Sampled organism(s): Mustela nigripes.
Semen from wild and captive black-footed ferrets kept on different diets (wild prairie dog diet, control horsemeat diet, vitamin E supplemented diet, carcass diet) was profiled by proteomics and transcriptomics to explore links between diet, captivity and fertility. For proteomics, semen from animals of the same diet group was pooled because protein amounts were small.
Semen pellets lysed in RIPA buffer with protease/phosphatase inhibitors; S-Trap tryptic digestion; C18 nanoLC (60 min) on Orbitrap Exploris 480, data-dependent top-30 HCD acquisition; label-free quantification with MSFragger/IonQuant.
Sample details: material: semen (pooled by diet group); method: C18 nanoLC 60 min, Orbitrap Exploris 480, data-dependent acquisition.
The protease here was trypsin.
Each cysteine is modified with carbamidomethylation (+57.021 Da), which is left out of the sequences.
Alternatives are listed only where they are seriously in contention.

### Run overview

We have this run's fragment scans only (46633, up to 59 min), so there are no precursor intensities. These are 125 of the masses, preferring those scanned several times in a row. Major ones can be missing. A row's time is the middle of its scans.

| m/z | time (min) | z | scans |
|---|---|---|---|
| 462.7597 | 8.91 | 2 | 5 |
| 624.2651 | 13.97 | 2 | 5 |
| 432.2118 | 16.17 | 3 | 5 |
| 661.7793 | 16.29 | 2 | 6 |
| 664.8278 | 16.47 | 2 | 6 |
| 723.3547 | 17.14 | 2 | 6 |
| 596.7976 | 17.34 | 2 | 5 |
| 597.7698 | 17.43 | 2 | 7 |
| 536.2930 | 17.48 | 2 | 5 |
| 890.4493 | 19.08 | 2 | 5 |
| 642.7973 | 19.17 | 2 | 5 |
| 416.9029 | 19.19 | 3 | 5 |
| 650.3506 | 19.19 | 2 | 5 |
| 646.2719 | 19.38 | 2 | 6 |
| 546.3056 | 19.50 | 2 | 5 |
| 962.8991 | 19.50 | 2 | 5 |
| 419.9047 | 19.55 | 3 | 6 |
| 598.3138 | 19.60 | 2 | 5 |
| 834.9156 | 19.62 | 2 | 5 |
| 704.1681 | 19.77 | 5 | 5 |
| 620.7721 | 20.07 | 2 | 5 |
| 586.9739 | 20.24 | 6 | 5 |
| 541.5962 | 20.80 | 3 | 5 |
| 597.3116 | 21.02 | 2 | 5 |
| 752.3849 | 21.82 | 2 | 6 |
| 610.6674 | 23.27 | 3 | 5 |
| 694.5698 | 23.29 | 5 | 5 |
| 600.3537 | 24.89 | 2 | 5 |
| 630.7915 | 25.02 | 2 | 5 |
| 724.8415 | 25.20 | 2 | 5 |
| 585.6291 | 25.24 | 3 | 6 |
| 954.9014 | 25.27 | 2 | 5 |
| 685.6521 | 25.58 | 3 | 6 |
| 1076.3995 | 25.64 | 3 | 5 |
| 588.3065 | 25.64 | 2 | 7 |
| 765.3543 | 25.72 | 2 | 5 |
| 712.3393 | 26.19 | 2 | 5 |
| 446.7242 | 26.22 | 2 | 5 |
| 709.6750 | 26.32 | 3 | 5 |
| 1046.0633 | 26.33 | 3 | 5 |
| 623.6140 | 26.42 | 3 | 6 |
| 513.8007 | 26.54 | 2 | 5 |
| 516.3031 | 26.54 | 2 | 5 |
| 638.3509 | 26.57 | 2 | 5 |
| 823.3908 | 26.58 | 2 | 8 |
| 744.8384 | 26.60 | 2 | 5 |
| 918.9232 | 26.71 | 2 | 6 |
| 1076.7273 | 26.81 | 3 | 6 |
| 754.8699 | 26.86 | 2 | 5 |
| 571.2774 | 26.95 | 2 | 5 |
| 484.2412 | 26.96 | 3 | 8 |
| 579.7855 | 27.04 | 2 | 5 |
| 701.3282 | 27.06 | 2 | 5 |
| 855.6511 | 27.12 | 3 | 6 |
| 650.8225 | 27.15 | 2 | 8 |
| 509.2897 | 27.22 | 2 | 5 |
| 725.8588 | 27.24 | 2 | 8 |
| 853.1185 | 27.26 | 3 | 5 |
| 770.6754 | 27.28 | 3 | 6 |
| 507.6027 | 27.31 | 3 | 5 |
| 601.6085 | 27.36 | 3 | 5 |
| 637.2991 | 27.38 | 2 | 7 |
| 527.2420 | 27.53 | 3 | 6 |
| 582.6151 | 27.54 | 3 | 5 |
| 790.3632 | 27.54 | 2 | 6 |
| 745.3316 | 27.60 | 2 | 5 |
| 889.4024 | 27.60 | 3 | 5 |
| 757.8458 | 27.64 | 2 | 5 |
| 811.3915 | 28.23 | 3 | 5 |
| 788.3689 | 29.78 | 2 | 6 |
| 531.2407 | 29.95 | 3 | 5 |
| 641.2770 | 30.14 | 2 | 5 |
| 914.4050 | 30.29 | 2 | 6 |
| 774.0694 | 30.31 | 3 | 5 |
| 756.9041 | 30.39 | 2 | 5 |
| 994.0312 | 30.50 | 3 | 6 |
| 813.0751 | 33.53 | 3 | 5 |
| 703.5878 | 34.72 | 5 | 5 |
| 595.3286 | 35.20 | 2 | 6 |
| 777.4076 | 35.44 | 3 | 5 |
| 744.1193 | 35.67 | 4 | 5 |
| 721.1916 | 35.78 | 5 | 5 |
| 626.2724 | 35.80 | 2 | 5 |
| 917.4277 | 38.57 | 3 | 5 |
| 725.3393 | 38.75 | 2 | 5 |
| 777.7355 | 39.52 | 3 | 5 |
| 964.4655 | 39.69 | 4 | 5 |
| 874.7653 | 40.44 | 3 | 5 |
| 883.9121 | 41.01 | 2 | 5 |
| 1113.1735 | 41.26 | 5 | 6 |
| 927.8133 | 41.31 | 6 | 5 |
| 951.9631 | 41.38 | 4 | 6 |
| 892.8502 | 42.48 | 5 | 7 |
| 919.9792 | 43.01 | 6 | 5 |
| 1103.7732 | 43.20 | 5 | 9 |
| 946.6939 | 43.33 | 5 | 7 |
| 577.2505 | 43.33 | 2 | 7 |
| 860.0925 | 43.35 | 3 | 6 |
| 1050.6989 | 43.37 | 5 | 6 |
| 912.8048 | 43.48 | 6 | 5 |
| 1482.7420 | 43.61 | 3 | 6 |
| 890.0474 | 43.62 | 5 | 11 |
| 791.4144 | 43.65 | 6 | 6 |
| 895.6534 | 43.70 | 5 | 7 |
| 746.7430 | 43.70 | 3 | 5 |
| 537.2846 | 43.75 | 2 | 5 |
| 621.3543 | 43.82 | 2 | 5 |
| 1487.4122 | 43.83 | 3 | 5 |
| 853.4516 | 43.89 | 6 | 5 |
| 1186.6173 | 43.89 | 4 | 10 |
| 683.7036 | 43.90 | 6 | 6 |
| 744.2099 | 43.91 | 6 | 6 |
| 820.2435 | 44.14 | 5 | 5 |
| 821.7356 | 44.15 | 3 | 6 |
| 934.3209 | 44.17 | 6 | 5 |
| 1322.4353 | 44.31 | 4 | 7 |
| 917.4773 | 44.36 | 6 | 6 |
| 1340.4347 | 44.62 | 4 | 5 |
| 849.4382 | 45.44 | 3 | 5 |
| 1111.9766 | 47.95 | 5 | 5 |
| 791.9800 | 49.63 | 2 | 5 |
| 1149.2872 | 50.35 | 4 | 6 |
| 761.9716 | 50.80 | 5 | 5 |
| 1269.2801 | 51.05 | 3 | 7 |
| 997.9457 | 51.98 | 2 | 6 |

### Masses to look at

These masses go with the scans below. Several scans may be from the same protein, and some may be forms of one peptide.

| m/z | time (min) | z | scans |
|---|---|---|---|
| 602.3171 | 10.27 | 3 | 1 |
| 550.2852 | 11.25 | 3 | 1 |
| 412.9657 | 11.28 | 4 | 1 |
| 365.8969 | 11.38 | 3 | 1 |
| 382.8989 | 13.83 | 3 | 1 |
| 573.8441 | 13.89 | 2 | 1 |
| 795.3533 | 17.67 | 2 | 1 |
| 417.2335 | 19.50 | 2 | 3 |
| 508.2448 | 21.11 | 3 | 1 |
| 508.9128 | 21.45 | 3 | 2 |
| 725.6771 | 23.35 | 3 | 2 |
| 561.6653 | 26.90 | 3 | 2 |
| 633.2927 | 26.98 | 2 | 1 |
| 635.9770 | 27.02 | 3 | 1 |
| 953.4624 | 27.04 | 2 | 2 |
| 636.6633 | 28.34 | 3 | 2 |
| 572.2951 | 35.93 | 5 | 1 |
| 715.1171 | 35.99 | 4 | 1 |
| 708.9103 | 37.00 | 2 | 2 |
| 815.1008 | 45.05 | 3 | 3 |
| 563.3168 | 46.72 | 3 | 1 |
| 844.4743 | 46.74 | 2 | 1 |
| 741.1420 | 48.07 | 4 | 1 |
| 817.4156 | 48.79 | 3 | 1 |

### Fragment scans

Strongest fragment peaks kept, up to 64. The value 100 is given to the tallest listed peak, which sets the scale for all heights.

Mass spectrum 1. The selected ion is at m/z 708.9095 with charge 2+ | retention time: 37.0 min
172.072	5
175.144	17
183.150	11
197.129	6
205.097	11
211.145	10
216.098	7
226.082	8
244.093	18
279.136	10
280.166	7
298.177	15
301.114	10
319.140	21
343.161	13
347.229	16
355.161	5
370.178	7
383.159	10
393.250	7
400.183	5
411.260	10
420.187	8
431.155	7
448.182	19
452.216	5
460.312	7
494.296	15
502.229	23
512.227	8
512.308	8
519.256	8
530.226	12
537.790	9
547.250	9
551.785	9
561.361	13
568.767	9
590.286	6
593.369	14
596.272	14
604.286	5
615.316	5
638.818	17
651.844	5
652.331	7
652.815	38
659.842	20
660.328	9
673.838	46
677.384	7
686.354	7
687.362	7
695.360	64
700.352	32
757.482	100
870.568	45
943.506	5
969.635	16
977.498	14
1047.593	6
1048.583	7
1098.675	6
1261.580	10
Candidates:
  FGNEVIPVTITVK	secure, 99%
From: Acetyl-CoA acetyltransferase, mitochondrial (ACAT1, A0A8U0S1T7, Mustela putorius)
Interpreted peaks:
mz,ion
757.48,y7
870.57,y8
319.14,b3
448.18,b4
969.64,y9
347.23,y3
298.18,internal PVT
561.36,y5
343.16,internal NEV
530.23,b5-17
205.10,b2
301.11,internal GNE
411.26,internal IPVT
660.33,b6
547.25,b5
512.31,internal PVTIT
420.19,a4
519.26,a5
460.31,y4
431.16,b4-17
280.17,internal PVT-18
1098.68,y10
400.18,internal GNEV

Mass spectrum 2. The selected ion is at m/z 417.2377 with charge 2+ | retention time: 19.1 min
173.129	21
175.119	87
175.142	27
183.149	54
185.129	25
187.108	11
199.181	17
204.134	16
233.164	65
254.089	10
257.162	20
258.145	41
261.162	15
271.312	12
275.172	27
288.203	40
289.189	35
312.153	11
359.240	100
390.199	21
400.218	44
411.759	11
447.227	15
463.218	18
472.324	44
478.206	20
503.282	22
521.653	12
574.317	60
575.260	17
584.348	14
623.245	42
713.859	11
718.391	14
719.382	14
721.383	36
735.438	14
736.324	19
Candidates: unassigned

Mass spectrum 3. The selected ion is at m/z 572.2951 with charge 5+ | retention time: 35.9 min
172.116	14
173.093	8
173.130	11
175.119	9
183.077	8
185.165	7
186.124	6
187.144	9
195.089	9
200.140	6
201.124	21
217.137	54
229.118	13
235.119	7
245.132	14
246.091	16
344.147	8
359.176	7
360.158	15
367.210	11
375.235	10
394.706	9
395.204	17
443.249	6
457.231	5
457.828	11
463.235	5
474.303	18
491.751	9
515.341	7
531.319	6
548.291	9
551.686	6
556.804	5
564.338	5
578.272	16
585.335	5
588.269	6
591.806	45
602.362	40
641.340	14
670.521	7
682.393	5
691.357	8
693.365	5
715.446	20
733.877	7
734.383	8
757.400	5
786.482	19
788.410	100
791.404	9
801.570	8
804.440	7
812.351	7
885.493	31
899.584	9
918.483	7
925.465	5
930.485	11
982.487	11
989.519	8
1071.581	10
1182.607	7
Candidates:
  MLDLDPHKVNIDGGAVSLGHPIGMSGAR	secure, 99%
From: Acetyl-CoA acetyltransferase, mitochondrial (ACAT1, A0A8U0S1T7, Mustela putorius)
Interpreted peaks:
mz,ion
788.41,y8
217.14,a2
591.81,y12^2
201.12,internal SL
395.20,internal SLGH
578.27,y6
360.16,b3
641.34,y13^2
245.13,b2
229.12,internal LD
982.49,y10
173.13,internal SL-28
175.12,y1
394.71,y8^2
195.09,internal GH
548.29,y11^2
491.75,y10^2
691.36,y7
344.15,internal DLD
734.38,y16^2 M+1
733.88,y16^2
235.12,internal PH
1182.61,y12
588.27,b5
757.40,y23^3
925.47,y9
457.23,internal LDLD
463.24,y9^2

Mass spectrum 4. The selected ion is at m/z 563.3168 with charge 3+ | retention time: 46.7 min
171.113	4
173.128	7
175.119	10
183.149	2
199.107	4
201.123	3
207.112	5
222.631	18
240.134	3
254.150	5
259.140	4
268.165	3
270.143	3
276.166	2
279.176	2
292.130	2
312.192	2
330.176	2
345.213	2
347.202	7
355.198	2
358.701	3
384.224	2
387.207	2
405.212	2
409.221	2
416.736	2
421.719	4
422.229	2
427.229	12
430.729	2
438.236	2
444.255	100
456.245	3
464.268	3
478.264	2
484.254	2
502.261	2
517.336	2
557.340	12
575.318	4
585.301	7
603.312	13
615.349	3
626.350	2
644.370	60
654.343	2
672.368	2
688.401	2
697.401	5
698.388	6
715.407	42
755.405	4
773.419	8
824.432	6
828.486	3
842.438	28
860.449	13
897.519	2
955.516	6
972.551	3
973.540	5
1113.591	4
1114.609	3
Candidates:
  TPIGSFLGSLASLPATR	secure, 99%
From: Acetyl-CoA acetyltransferase, mitochondrial (ACAT1, A0A8U0S1T7, Mustela putorius)
Interpreted peaks:
mz,ion
444.26,y4
644.37,y6
715.41,y7
842.44,b9-18
222.63,y4^2
860.45,b9
603.31,b6
427.23,y4-17
557.34,y5
175.12,y1
773.42,b8
585.30,b6-18
347.20,y3
173.13,internal SL-28
955.52,b10-18
698.39,b7-18
697.40,y7-18
973.54,b10
755.41,b8-18
199.11,b2
575.32,a6
1113.59,b12-18
259.14,y2-17
171.11,a2
828.49,y8
201.12,internal SL
615.35,internal PIGSFL
456.25,b5
270.14,internal PAT
972.55,y10
268.17,internal PIG
478.26,y10-17^2
330.18,y3-17
405.21,internal IGSF
312.19,b3
438.24,b5-18
355.20,internal PIGS
276.17,y2
292.13,internal GSF
897.52,y9-18
279.18,y5^2

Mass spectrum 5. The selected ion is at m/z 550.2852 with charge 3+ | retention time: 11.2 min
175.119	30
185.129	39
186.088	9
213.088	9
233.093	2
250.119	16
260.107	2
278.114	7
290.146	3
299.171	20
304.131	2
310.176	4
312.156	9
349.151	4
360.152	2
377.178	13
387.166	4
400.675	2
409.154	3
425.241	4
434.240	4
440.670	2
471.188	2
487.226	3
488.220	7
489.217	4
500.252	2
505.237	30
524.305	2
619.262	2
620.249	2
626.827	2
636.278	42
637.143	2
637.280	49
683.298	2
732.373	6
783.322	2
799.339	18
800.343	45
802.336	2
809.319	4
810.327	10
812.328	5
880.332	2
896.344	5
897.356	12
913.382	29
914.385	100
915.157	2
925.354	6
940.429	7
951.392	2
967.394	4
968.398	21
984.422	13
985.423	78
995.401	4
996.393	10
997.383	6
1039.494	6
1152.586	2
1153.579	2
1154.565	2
Candidates:
  GKPDVLVKEDEEYK	probable, 90%
From: Acetyl-CoA acetyltransferase, mitochondrial (ACAT1, A0A8U0S1T7, Mustela putorius)
Interpreted peaks:
mz,ion
940.43,y7
732.37,y12^2
1039.49,y8
812.33,y6
310.18,y2
1153.58,y9 M+1
683.30,y5
1152.59,y9
Probably co-isolated: IANYMQSDR, charge 2, m/z 549.26; its peaks: y1 175.12, b2 185.13, y2 290.15, b3 299.17, y3 377.18, y4 505.24, y5 636.28, y6 799.34, y7 913.38, y8 984.42

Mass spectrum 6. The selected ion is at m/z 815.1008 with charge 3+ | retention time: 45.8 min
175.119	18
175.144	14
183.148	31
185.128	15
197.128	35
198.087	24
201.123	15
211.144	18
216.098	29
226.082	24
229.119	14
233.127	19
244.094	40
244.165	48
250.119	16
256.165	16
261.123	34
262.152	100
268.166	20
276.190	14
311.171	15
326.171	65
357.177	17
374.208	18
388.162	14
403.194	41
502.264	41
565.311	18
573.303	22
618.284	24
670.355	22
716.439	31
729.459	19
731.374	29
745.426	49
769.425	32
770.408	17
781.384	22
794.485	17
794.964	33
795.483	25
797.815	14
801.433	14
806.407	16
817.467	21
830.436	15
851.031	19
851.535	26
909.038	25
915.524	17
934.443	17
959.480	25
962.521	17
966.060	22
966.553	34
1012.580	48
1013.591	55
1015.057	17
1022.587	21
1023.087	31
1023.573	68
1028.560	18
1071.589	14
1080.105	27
Candidates:
  IAAFADAAVEPIDFPVAPAYAVPK	probable, 90%
From: Acetyl-CoA acetyltransferase, mitochondrial (ACAT1, A0A8U0S1T7, Mustela putorius)
Interpreted peaks:
mz,ion
1013.59,y10 M+1
745.43,y7
244.17,y2
1012.58,y10
731.37,b8
959.48,b10
915.52,y9
256.17,b3
185.13,b2
830.44,b9

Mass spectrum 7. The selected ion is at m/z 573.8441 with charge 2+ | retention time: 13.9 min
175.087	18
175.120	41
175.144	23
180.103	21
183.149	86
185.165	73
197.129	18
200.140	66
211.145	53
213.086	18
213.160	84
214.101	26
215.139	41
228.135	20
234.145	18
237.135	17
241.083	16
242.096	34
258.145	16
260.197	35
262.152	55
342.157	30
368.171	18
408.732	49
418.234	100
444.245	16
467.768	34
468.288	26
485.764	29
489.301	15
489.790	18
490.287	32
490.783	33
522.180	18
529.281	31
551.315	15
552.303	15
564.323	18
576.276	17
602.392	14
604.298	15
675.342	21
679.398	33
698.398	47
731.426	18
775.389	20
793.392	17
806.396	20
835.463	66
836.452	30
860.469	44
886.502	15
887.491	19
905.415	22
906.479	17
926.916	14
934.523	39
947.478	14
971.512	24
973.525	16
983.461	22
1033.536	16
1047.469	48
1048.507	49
Candidates:
  IVVHMVHALK	secure, 99%
From: Acetyl-CoA acetyltransferase, mitochondrial (ACAT1, A0A8U0S1T7, Mustela putorius)
Interpreted peaks:
mz,ion
418.23,y7^2
213.16,b2
185.17,a2
835.46,y7
408.73,b7^2
698.40,y6
934.52,y8
260.20,y2
467.77,y8^2
679.40,b6
468.29,y4
887.49,b8
444.25,b8^2

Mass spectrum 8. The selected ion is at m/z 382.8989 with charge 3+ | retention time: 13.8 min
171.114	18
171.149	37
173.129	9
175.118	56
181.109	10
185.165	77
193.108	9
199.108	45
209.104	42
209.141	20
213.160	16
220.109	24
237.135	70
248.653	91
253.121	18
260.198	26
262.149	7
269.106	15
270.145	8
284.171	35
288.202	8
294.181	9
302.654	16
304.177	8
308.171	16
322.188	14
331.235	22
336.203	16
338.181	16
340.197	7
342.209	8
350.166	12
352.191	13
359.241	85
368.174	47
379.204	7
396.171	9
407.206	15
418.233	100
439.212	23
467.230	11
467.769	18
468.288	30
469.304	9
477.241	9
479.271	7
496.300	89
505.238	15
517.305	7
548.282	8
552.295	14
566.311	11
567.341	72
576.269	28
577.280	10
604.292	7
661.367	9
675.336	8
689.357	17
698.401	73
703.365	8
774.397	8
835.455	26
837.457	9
The same neutral mass as scan 7, at another charge and at about the same time. Shared peaks include scan 7's b2, y2, y4, y6, y7, y7^2 and y8^2.
Candidates:
  IVVHMVHALK	secure, 99%
From: Acetyl-CoA acetyltransferase, mitochondrial (ACAT1, A0A8U0S1T7, Mustela putorius)
Interpreted peaks:
mz,ion
418.23,y7^2
185.17,a2
698.40,y6
368.17,internal VHM
468.29,y4
835.46,y7
260.20,y2
439.21,internal MVHA
331.24,y3
467.77,y8^2
336.20,internal VVH
213.16,b2
308.17,internal VHA
322.19,internal HAL
340.20,b6^2
517.31,y9^2

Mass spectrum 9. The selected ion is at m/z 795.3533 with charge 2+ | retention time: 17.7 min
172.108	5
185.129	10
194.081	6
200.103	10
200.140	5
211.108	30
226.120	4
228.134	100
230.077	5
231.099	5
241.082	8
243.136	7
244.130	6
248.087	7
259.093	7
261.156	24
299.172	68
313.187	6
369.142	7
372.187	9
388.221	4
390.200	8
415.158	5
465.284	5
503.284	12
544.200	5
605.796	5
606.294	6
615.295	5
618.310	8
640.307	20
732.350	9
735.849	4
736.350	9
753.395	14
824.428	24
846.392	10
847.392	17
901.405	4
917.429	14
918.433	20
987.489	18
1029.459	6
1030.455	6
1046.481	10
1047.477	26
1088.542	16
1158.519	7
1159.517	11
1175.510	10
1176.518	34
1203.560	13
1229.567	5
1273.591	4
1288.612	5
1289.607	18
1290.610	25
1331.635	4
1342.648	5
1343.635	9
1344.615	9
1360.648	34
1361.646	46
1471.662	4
Candidates:
  EEQDTYAINSYTR	probable, 90%
From: Acetyl-CoA acetyltransferase, mitochondrial (ACAT1, A0A8U0S1T7, Mustela putorius)
Interpreted peaks:
mz,ion
824.43,y7
640.31,y5
987.49,y8
1088.54,y9
753.40,y6
1203.56,y10
241.08,b2-18
259.09,b2
369.14,b3-18
231.10,a2
1331.64,y11
Probably co-isolated: VQALEEANNDLENK, charge 2, m/z 793.89; its peaks: b2 228.13, y2 261.16, b3 299.17, y3 390.20, y4 503.28, y5 618.31, y6 732.35, y7 846.39, y8 917.43, y9 1046.48, y11 1288.61

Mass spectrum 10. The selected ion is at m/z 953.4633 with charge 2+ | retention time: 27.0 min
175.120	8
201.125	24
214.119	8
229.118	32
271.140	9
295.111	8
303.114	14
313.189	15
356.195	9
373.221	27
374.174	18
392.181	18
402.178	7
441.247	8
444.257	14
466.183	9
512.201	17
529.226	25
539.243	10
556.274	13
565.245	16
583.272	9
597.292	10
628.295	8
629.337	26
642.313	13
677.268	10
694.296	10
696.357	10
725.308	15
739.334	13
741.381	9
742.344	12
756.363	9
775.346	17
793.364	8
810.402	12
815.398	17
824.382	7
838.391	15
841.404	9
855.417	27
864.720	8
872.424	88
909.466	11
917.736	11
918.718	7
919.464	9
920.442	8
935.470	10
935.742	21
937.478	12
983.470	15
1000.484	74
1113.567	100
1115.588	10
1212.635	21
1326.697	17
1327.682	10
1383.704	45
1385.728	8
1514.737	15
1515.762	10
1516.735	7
Candidates:
  EVYMGNVLQGGEGQAPTR	secure, 99%
From: Acetyl-CoA acetyltransferase, mitochondrial (ACAT1, A0A8U0S1T7, Mustela putorius)
Interpreted peaks:
mz,ion
1113.57,y11
872.42,y9
1000.48,y10
1383.70,y14
229.12,b2
373.22,y3
629.34,y6
201.13,a2
1212.64,y12
374.17,b3-18
392.18,b3
815.40,y8
775.35,b7-18
1514.74,y15
303.11,internal MGN
444.26,y4
677.27,b6-17
694.30,b6
356.20,y3-17
271.14,internal GNV
175.12,y1
793.36,b7
295.11,internal YM
214.12,internal NV
402.18,internal MGNV

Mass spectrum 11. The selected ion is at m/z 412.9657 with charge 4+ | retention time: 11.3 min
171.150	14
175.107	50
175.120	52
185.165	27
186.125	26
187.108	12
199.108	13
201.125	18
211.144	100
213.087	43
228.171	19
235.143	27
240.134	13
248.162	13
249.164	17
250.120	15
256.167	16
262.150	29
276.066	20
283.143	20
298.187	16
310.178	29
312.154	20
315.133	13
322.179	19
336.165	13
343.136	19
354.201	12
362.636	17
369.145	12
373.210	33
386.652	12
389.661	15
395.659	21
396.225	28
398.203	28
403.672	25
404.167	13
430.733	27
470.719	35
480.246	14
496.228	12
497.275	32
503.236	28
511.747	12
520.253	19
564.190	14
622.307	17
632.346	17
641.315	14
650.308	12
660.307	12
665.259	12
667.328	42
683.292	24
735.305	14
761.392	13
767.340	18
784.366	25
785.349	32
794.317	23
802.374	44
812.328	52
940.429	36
Same neutral mass as scan 5, in a different charge state and at about the same time. The peaks in common include that scan's y2, y5, y6 and y7.
Candidates:
  GKPDVLVKEDEEYK	secure, 99%
From: Acetyl-CoA acetyltransferase, mitochondrial (ACAT1, A0A8U0S1T7, Mustela putorius)
Interpreted peaks:
mz,ion
812.33,y6
940.43,y7
470.72,y7^2
497.28,b5
310.18,y2
398.20,b4
186.13,b2
683.29,y5
794.32,y6-18
520.25,y8^2
480.25,b5-17
240.13,b5-18^2

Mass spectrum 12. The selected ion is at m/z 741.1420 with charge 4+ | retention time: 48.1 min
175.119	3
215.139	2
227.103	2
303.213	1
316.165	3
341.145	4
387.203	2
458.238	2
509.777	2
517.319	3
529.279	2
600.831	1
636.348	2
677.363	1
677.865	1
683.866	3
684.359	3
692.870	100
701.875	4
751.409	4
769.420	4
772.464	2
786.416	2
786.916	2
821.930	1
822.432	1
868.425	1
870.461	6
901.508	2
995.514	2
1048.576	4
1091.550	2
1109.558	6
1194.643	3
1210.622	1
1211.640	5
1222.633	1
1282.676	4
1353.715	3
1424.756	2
Candidates:
  EILREQPENIPAFAAAYFENLLEKR	secure, 99%
From: Sperm surface protein Sp17 (SPA17, M3Y3W9, Mustela putorius)
Interpreted peaks:
mz,ion
1109.56,b9
870.46,y15^2
1211.64,y9
769.42,b6
1048.58,y8
751.41,b6-18
1282.68,y10
341.15,internal PEN
1353.72,y11
316.17,internal PAF
175.12,y1
1194.64,a10
901.51,y7
387.20,internal PAFA
995.51,b8
1424.76,y12
786.92,y13^2 M+1
529.28,internal PAFAAA
458.24,internal PAFAA
215.14,a2
786.42,y13^2
1091.55,b9-18
772.46,y6
1222.63,b10
303.21,y2
822.43,y14^2 M+1
677.87,y11^2 M+1
677.36,y11^2
821.93,y14^2

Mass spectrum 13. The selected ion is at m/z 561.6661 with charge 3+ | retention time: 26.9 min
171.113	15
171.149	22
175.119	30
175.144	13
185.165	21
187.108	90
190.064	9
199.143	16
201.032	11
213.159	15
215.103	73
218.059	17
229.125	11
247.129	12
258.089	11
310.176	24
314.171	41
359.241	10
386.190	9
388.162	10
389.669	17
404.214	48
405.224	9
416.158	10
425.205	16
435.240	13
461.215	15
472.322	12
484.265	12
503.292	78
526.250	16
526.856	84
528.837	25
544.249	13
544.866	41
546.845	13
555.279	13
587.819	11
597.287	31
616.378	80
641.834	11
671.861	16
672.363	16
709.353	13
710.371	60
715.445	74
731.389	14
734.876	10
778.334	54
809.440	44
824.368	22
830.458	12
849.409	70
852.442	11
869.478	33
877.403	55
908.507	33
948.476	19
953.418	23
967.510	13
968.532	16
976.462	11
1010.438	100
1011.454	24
Candidates:
  VSKPTLNEVVIVSAAR	probable, 90%
From: Acetyl-CoA acetyltransferase, mitochondrial (ACAT1, A0A8U0S1T7, Mustela putorius)
Interpreted peaks:
mz,ion
187.11,b2
616.38,y6
503.29,y5
715.45,y7
869.48,b8
175.12,y1
968.53,b9
555.28,internal PTLNE
435.24,b8^2
852.44,b8-17

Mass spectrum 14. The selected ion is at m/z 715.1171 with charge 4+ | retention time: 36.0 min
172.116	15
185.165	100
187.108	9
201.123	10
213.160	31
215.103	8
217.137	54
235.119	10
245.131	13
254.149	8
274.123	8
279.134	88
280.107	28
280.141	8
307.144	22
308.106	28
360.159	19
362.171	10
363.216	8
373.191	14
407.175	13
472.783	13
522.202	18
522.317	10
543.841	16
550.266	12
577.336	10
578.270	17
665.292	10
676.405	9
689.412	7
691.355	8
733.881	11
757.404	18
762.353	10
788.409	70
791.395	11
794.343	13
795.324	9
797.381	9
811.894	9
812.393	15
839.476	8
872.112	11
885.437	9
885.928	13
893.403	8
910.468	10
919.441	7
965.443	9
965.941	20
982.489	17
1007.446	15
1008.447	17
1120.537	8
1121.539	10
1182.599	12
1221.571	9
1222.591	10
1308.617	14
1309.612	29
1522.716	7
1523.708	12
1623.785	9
Same neutral mass as scan 3, at another charge and at about the same time. Recurring here: that scan's b3, y6, y7, y8, y10, y12, y16^2 and y23^3.
Candidates:
  MLDLDPHKVNIDGGAVSLGHPIGMSGAR	probable, 90%
From: Acetyl-CoA acetyltransferase, mitochondrial (ACAT1, A0A8U0S1T7, Mustela putorius)
Interpreted peaks:
mz,ion
788.41,y8
217.14,a2
360.16,b3
757.40,y23^3
982.49,y10
578.27,y6
245.13,b2
1182.60,y12
791.40,y17^2
733.88,y16^2
691.36,y7
363.22,internal PHK
689.41,internal PHKVNI
Probably co-isolated: VICFVDVSTLNVEDKDCK, charge 3, m/z 714.35; its peaks: b2 213.16, y2 307.14, b3 373.19, y4 550.27, y5 665.29, y7 893.40, y8 1007.45, y9 1120.54, y10 1221.57, y11 1308.62

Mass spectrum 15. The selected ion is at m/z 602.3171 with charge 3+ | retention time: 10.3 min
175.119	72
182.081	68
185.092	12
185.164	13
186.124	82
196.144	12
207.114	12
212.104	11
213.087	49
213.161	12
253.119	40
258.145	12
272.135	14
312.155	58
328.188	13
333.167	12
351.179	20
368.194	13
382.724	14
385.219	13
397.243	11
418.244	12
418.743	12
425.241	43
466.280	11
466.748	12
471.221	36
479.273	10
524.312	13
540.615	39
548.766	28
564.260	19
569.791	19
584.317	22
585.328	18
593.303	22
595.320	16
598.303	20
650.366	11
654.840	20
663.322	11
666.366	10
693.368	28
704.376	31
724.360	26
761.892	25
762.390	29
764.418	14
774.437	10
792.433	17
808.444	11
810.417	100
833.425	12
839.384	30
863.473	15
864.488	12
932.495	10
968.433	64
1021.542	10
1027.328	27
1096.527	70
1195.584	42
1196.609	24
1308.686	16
Compared with scan 5, this peptide measures about 156.10 Da heavier. Shifted by that mass: that scan's y2 to 466.28 (y3 here), y5 to 839.38 (y6 here), y6 to 968.43 (y7 here), y7 to 1096.53 (y8 here), y8 to 1195.58 (y9 here).
Candidates:
  GKPDVLVKEDEEYKR	secure, 99%
From: Acetyl-CoA acetyltransferase, mitochondrial (ACAT1, A0A8U0S1T7, Mustela putorius)
Interpreted peaks:
mz,ion
810.42,y13^2
186.12,b2
175.12,y1
1096.53,y8
968.43,y7
312.16,internal PDV
213.09,internal PD
425.24,internal PDVL
1195.58,y9
540.62,y13^3
704.38,y11^2
839.38,y6
762.39,y12^2 M+1
548.77,y8^2
724.36,y5
761.89,y12^2
654.84,y10^2
598.30,y9^2
595.32,y4
1308.69,y10
185.16,internal VL-28
328.19,internal DVL
524.31,internal PDVLV
185.09,internal PD-28
213.16,internal VL
258.15,internal KE
466.28,y3

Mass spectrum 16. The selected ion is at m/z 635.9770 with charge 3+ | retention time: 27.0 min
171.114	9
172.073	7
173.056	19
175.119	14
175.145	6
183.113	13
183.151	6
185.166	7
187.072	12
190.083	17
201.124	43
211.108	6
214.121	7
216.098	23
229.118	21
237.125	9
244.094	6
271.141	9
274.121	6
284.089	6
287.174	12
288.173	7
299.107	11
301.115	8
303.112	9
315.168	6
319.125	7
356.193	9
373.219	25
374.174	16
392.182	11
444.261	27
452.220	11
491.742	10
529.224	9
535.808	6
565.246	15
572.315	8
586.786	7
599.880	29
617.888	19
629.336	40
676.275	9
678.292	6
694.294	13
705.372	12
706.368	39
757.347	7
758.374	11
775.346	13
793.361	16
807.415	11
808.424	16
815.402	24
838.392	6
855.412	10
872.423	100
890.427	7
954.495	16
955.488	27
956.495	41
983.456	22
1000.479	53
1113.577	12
Same neutral mass as scan 10, in a different charge state and at about the same time. Shared peaks include that scan's y1, y3, y4, y6, y8, y9, y10 and y11.
Candidates:
  EVYMGNVLQGGEGQAPTR	secure, 99%
From: Acetyl-CoA acetyltransferase, mitochondrial (ACAT1, A0A8U0S1T7, Mustela putorius)
Interpreted peaks:
mz,ion
872.42,y9
1000.48,y10
201.12,a2
629.34,y6
444.26,y4
373.22,y3
815.40,y8
983.46,y10-17
229.12,b2
374.17,b3-18
793.36,b7
175.12,y1
775.35,b7-18
694.29,b6
1113.58,y11
187.07,internal GE
758.37,y7
392.18,b3
491.74,y10-18^2
271.14,internal GNV
676.28,b6-18
356.19,y3-17
303.11,internal MGN
301.12,internal GGEG
572.32,y5
214.12,y4-17^2
172.07,internal GN
315.17,y6^2
211.11,b2-18
244.09,internal GGE

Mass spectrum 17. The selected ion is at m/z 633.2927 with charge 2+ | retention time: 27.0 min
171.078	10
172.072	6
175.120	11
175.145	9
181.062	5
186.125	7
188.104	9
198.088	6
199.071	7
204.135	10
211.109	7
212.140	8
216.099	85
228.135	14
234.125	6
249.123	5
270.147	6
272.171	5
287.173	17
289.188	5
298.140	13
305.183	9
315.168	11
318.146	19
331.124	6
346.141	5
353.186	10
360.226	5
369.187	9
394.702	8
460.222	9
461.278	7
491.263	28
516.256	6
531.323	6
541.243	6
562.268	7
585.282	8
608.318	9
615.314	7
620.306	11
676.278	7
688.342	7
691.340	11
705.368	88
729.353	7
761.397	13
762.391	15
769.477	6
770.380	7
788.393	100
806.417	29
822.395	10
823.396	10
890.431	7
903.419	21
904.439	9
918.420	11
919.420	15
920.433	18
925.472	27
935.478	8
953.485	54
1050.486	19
Candidates:
  TNFDPAEWGTK	secure, 99%
From: Sperm surface protein Sp17 (SPA17, M3Y3W9, Mustela putorius)
Interpreted peaks:
mz,ion
788.39,y7
216.10,b2
491.26,y4
903.42,y8
1050.49,y9
287.17,y3-18
298.14,internal PAE
691.34,y6
620.31,y5
305.18,y3
188.10,a2
394.70,y7^2
199.07,b2-17
770.38,y7-18
198.09,b2-18
541.24,internal PAEWG
346.14,b3-17

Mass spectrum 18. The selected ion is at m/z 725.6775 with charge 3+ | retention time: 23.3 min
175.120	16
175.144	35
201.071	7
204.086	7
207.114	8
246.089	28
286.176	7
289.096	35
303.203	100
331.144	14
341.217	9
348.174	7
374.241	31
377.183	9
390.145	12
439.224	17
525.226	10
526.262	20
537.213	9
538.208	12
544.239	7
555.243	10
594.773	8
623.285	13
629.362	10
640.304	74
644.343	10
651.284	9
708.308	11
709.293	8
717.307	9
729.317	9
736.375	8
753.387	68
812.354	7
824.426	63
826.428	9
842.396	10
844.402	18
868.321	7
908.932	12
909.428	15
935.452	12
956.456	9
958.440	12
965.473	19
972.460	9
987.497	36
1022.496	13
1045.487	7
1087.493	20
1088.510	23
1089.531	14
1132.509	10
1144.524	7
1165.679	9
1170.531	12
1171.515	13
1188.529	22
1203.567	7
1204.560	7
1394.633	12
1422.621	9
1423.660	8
Against scan 9, this peptide measures about 585.32 Da heavier. Shared peaks include scan 9's y5, y6, y7, y8 and y10. Shifted by that mass: scan 9's b2 to 844.40 (b7 here).
Candidates:
  MNIAREEQDTYAINSYTR	secure, 99%
From: Acetyl-CoA acetyltransferase, mitochondrial (ACAT1, A0A8U0S1T7, Mustela putorius)
Interpreted peaks:
mz,ion
640.30,y5
753.39,y6
824.43,y7
987.50,y8
246.09,b2
1188.53,b10
526.26,y4
1087.49,b9
965.47,y16^2
844.40,b7
439.22,y3
175.12,y1
909.43,y15^2 M+1
1171.52,b10-17
1022.50,y17^2
623.29,y5-17
908.93,y15^2
1170.53,b10-18
1394.63,a12
956.46,y16-18^2
1422.62,b12
972.46,b8
736.38,y6-17
594.77,b10^2
544.24,b9^2
1204.56,y10 M+1
1203.57,y10

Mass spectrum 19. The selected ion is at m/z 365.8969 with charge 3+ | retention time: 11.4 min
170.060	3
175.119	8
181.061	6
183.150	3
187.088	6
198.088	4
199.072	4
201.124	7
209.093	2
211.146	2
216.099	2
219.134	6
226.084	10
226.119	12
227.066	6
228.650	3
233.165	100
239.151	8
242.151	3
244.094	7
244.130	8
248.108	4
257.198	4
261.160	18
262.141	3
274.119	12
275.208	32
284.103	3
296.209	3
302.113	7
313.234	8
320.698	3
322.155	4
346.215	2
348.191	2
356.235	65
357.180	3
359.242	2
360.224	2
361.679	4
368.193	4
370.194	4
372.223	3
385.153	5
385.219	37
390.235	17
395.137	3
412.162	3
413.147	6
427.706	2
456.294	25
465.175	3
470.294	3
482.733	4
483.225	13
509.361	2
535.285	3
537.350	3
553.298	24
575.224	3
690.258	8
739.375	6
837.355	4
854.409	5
Candidates:
  RLDVRPLAR	secure, 99%
From: Acetyl-CoA acetyltransferase, mitochondrial (ACAT1, A0A8U0S1T7, Mustela putorius)
Interpreted peaks:
mz,ion
356.24,y6^2
385.22,b3
456.29,y4
175.12,y1
368.19,b3-17
470.29,y8^2
228.65,y4^2
320.70,b5^2
360.22,parent-17^3
359.24,y3
Probably co-isolated: IQDWYDKK, charge 3, m/z 365.85; its peaks: b2 242.15, y2 275.21, b3 357.18, y3 390.24, y4 553.30, y5 739.38, y6 854.41

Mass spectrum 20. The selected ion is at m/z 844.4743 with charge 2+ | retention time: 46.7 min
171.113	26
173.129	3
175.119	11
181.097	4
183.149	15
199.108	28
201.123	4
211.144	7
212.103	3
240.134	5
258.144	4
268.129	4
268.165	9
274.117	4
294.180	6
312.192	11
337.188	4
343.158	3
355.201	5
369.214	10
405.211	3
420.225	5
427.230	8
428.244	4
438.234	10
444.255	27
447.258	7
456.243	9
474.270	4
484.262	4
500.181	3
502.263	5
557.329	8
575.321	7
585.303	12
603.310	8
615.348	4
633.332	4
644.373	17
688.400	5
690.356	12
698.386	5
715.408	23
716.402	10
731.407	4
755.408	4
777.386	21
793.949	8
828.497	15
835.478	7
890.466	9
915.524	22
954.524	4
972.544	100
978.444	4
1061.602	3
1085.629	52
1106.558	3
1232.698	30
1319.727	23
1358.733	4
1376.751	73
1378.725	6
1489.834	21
Same neutral mass as scan 4, at another charge and at about the same time. Recurring here: scan 4's b5, b6, y1, y4, y6, y7, y8 and y10.
Candidates:
  TPIGSFLGSLASLPATR	secure, 99%
From: Acetyl-CoA acetyltransferase, mitochondrial (ACAT1, A0A8U0S1T7, Mustela putorius)
Interpreted peaks:
mz,ion
972.54,y10
1376.75,y14
1085.63,y11
1232.70,y12
199.11,b2
444.26,y4
171.11,a2
1319.73,y13
715.41,y7
915.52,y9
1489.83,y15
644.37,y6
828.50,y8
183.15,internal PI-28
585.30,b6-18
175.12,y1
312.19,b3
438.23,b5-18
369.21,b4
716.40,b7
456.24,b5
268.17,internal PIG
603.31,b6
793.95,y16^2
427.23,y4-17
211.14,internal PI
575.32,a6
294.18,b3-18
698.39,b7-18
502.26,internal PIGSF
688.40,a7
240.13,internal IGS-18
181.10,b2-18
1358.73,y14-18
258.14,internal IGS
201.12,internal SL
755.41,b8-18
615.35,internal PIGSFL
173.13,internal SL-28
405.21,internal IGSF

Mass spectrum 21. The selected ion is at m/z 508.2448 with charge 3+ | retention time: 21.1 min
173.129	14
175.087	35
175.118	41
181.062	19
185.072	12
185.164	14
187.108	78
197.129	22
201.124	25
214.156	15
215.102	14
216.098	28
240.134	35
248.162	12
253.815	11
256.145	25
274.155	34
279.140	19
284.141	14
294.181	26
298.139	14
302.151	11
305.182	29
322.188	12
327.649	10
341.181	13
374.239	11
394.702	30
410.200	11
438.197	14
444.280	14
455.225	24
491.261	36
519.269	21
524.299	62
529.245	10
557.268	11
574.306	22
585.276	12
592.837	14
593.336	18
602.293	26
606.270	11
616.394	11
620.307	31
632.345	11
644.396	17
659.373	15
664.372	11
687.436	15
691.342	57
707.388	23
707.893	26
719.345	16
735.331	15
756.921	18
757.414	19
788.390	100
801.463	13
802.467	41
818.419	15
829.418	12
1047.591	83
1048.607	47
Against scan 17, this peptide measures about 257.14 Da heavier. Recurring here: scan 17's y3, y4, y6, y7 and y7^2.
Candidates:
  EKTNFDPAEWGTK	secure, 99%
From: Sperm surface protein Sp17 (SPA17, M3Y3W9, Mustela putorius)
Interpreted peaks:
mz,ion
788.39,y7
691.34,y6
491.26,y4
240.13,b2-18
620.31,b5
394.70,y7^2
305.18,y3
602.29,b5-18
455.23,b4-18
735.33,b6
298.14,internal PAE
341.18,b3-18
248.16,y2

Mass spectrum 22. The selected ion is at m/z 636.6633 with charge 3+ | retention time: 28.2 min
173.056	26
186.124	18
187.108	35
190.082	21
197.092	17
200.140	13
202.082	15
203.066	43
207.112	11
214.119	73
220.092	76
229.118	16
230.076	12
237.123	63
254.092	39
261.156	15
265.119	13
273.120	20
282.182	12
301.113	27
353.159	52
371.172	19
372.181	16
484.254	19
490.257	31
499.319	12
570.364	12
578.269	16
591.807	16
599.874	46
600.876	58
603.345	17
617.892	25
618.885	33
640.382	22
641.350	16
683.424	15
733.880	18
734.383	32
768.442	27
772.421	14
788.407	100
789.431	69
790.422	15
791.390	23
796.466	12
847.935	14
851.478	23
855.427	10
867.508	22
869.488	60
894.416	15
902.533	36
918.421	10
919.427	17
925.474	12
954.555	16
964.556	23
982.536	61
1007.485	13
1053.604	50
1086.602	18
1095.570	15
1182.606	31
Against scan 3, this peptide measures about 949.47 Da lighter. The peaks in common include that scan's y6, y8, y9, y12, y12^2 and y16^2.
Candidates:
  VNIDGGAVSLGHPIGMSGAR	probable, 90%
From: Acetyl-CoA acetyltransferase, mitochondrial (ACAT1, A0A8U0S1T7, Mustela putorius)
Interpreted peaks:
mz,ion
788.41,y8
214.12,b2
1182.61,y12
301.11,internal DGGA
791.39,y17^2
186.12,a2
733.88,y16^2
197.09,b2-17
578.27,y6
591.81,y12^2
1095.57,y11
847.94,y18^2
925.47,y9
230.08,internal DGG

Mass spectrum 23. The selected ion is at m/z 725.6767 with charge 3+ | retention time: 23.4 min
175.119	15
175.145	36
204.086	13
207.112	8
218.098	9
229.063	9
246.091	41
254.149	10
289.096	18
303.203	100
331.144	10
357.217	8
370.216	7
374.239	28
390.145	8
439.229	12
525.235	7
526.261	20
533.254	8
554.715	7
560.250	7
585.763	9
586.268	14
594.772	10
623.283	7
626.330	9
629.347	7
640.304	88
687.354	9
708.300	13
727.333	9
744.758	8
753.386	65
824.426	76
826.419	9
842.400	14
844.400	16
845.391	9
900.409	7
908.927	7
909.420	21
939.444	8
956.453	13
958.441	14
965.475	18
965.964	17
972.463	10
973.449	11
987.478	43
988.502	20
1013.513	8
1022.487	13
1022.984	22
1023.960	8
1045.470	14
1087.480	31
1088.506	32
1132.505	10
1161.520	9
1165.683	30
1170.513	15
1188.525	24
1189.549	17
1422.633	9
Same precursor as scan 18 and at about the same time. The peaks in common include scan 18's y4, y5, y6, y7, y8, y15^2, y16^2 and y17^2.
Candidates:
  MNIAREEQDTYAINSYTR	secure, 99%
From: Acetyl-CoA acetyltransferase, mitochondrial (ACAT1, A0A8U0S1T7, Mustela putorius)
Interpreted peaks:
mz,ion
640.30,y5
824.43,y7
753.39,y6
987.48,y8
246.09,b2
1087.48,b9
1188.53,b10
1022.98,y17^2 M+1
526.26,y4
965.48,y16^2
844.40,b7
1170.51,b10-18
175.12,y1
956.45,y16-18^2
1022.49,y17^2
439.23,y3
972.46,b8
594.77,b10^2
585.76,b10-18^2
229.06,b2-17
218.10,a2
1422.63,b12
623.28,y5-17
908.93,y15^2
900.41,y15-17^2

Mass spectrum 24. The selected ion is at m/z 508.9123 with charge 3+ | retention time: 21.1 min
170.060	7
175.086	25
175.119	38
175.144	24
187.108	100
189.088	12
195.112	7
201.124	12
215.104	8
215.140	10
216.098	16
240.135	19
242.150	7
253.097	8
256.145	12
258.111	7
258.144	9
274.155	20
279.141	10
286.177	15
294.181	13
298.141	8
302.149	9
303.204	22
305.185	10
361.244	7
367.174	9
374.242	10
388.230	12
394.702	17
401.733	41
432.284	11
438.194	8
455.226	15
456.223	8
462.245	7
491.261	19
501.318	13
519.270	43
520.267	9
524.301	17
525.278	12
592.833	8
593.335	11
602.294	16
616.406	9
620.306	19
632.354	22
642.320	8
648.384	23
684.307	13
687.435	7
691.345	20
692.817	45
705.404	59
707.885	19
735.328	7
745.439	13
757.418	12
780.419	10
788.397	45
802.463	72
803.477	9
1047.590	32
Candidates:
  EKTNFDPAEWGTK with an M+2 precursor	secure, 99%
From: Sperm surface protein Sp17 (SPA17, M3Y3W9, Mustela putorius)
Interpreted peaks:
mz,ion
788.40,y7
691.35,y6
620.31,b5
491.26,y4
240.14,b2-18
394.70,y7^2
602.29,b5-18
455.23,b4-18
305.19,y3
258.14,b2
735.33,b6

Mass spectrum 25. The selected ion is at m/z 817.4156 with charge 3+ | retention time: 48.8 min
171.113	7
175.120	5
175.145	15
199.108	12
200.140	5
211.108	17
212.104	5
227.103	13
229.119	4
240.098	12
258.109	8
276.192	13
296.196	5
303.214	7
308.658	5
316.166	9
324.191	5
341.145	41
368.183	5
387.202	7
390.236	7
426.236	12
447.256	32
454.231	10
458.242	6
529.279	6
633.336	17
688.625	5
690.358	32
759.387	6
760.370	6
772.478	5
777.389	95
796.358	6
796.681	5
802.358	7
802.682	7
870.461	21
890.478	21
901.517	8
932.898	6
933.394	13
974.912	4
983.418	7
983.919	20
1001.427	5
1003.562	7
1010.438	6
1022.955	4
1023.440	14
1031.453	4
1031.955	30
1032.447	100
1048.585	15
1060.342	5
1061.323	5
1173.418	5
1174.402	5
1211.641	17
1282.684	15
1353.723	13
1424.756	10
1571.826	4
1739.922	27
Relative to scan 12, the neutral mass is about 511.31 Da lighter. Shared peaks include that scan's y6, y7, y8, y9, y10, y11, y12 and y15^2. Shifted by that mass: scan 12's b6 to 258.11 (b2 here).
Candidates:
  EQPENIPAFAAAYFENLLEKR	secure, 99%
From: Sperm surface protein Sp17 (SPA17, M3Y3W9, Mustela putorius)
Interpreted peaks:
mz,ion
341.15,internal PEN
1739.92,y15
870.46,y15^2
1211.64,y9
633.34,y10-17^2
1282.68,y10
1048.59,y8
1353.72,y11
240.10,b2-18
1424.76,y12
454.23,internal PENI
316.17,internal PAF
258.11,b2
901.52,y7
303.21,y2
387.20,internal PAFA
529.28,internal PAFAAA
458.24,internal PAFAA
772.48,y6
175.12,y1
1571.83,y13

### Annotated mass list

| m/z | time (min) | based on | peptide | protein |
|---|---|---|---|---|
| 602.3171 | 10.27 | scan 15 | GKPDVLVKEDEEYKR | ACAT1 |
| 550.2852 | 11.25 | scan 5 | GKPDVLVKEDEEYK | ACAT1 |
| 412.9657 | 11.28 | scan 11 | GKPDVLVKEDEEYK | ACAT1 |
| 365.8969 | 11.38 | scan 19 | RLDVRPLAR | ACAT1 |
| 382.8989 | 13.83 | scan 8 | IVVHMVHALK | ACAT1 |
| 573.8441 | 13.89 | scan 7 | IVVHMVHALK | ACAT1 |
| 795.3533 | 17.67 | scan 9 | EEQDTYAINSYTR | ACAT1 |
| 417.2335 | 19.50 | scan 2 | unassigned | - |
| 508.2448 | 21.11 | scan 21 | EKTNFDPAEWGTK | SPA17 |
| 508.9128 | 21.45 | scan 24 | EKTNFDPAEWGTK with an M+2 precursor | SPA17 |
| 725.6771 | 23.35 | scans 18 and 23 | MNIAREEQDTYAINSYTR | ACAT1 |
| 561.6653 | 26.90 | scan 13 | VSKPTLNEVVIVSAAR | ACAT1 |
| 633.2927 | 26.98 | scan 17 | TNFDPAEWGTK | SPA17 |
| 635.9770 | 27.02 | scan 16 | EVYMGNVLQGGEGQAPTR | ACAT1 |
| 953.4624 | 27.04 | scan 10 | EVYMGNVLQGGEGQAPTR | ACAT1 |
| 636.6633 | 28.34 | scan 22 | VNIDGGAVSLGHPIGMSGAR | ACAT1 |
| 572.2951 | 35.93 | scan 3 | MLDLDPHKVNIDGGAVSLGHPIGMSGAR | ACAT1 |
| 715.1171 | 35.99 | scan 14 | MLDLDPHKVNIDGGAVSLGHPIGMSGAR | ACAT1 |
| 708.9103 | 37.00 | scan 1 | FGNEVIPVTITVK | ACAT1 |
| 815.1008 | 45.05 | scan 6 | IAAFADAAVEPIDFPVAPAYAVPK | ACAT1 |
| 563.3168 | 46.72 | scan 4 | TPIGSFLGSLASLPATR | ACAT1 |
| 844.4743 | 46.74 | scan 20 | TPIGSFLGSLASLPATR | ACAT1 |
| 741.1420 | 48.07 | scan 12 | EILREQPENIPAFAAAYFENLLEKR | SPA17 |
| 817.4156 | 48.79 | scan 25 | EQPENIPAFAAAYFENLLEKR | SPA17 |

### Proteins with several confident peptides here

- Scans 1, 3, 4, 5, 6, 7, 8, 9, 10, 11, 13, 14, 15, 16, 18, 19, 20, 22 and 23: 13 peptides of Acetyl-CoA acetyltransferase, mitochondrial (ACAT1, A0A8U0S1T7, Mustela putorius). These scans cover residues 34-66, 88-105, 204-221, 231-258, 303-335 and 366-403 of its 427 residues.
- Scans 12, 17, 21, 24 and 25: 4 peptides of Sperm surface protein Sp17 (SPA17, M3Y3W9, Mustela putorius). These scans cover residues 26-63 of its 149 residues.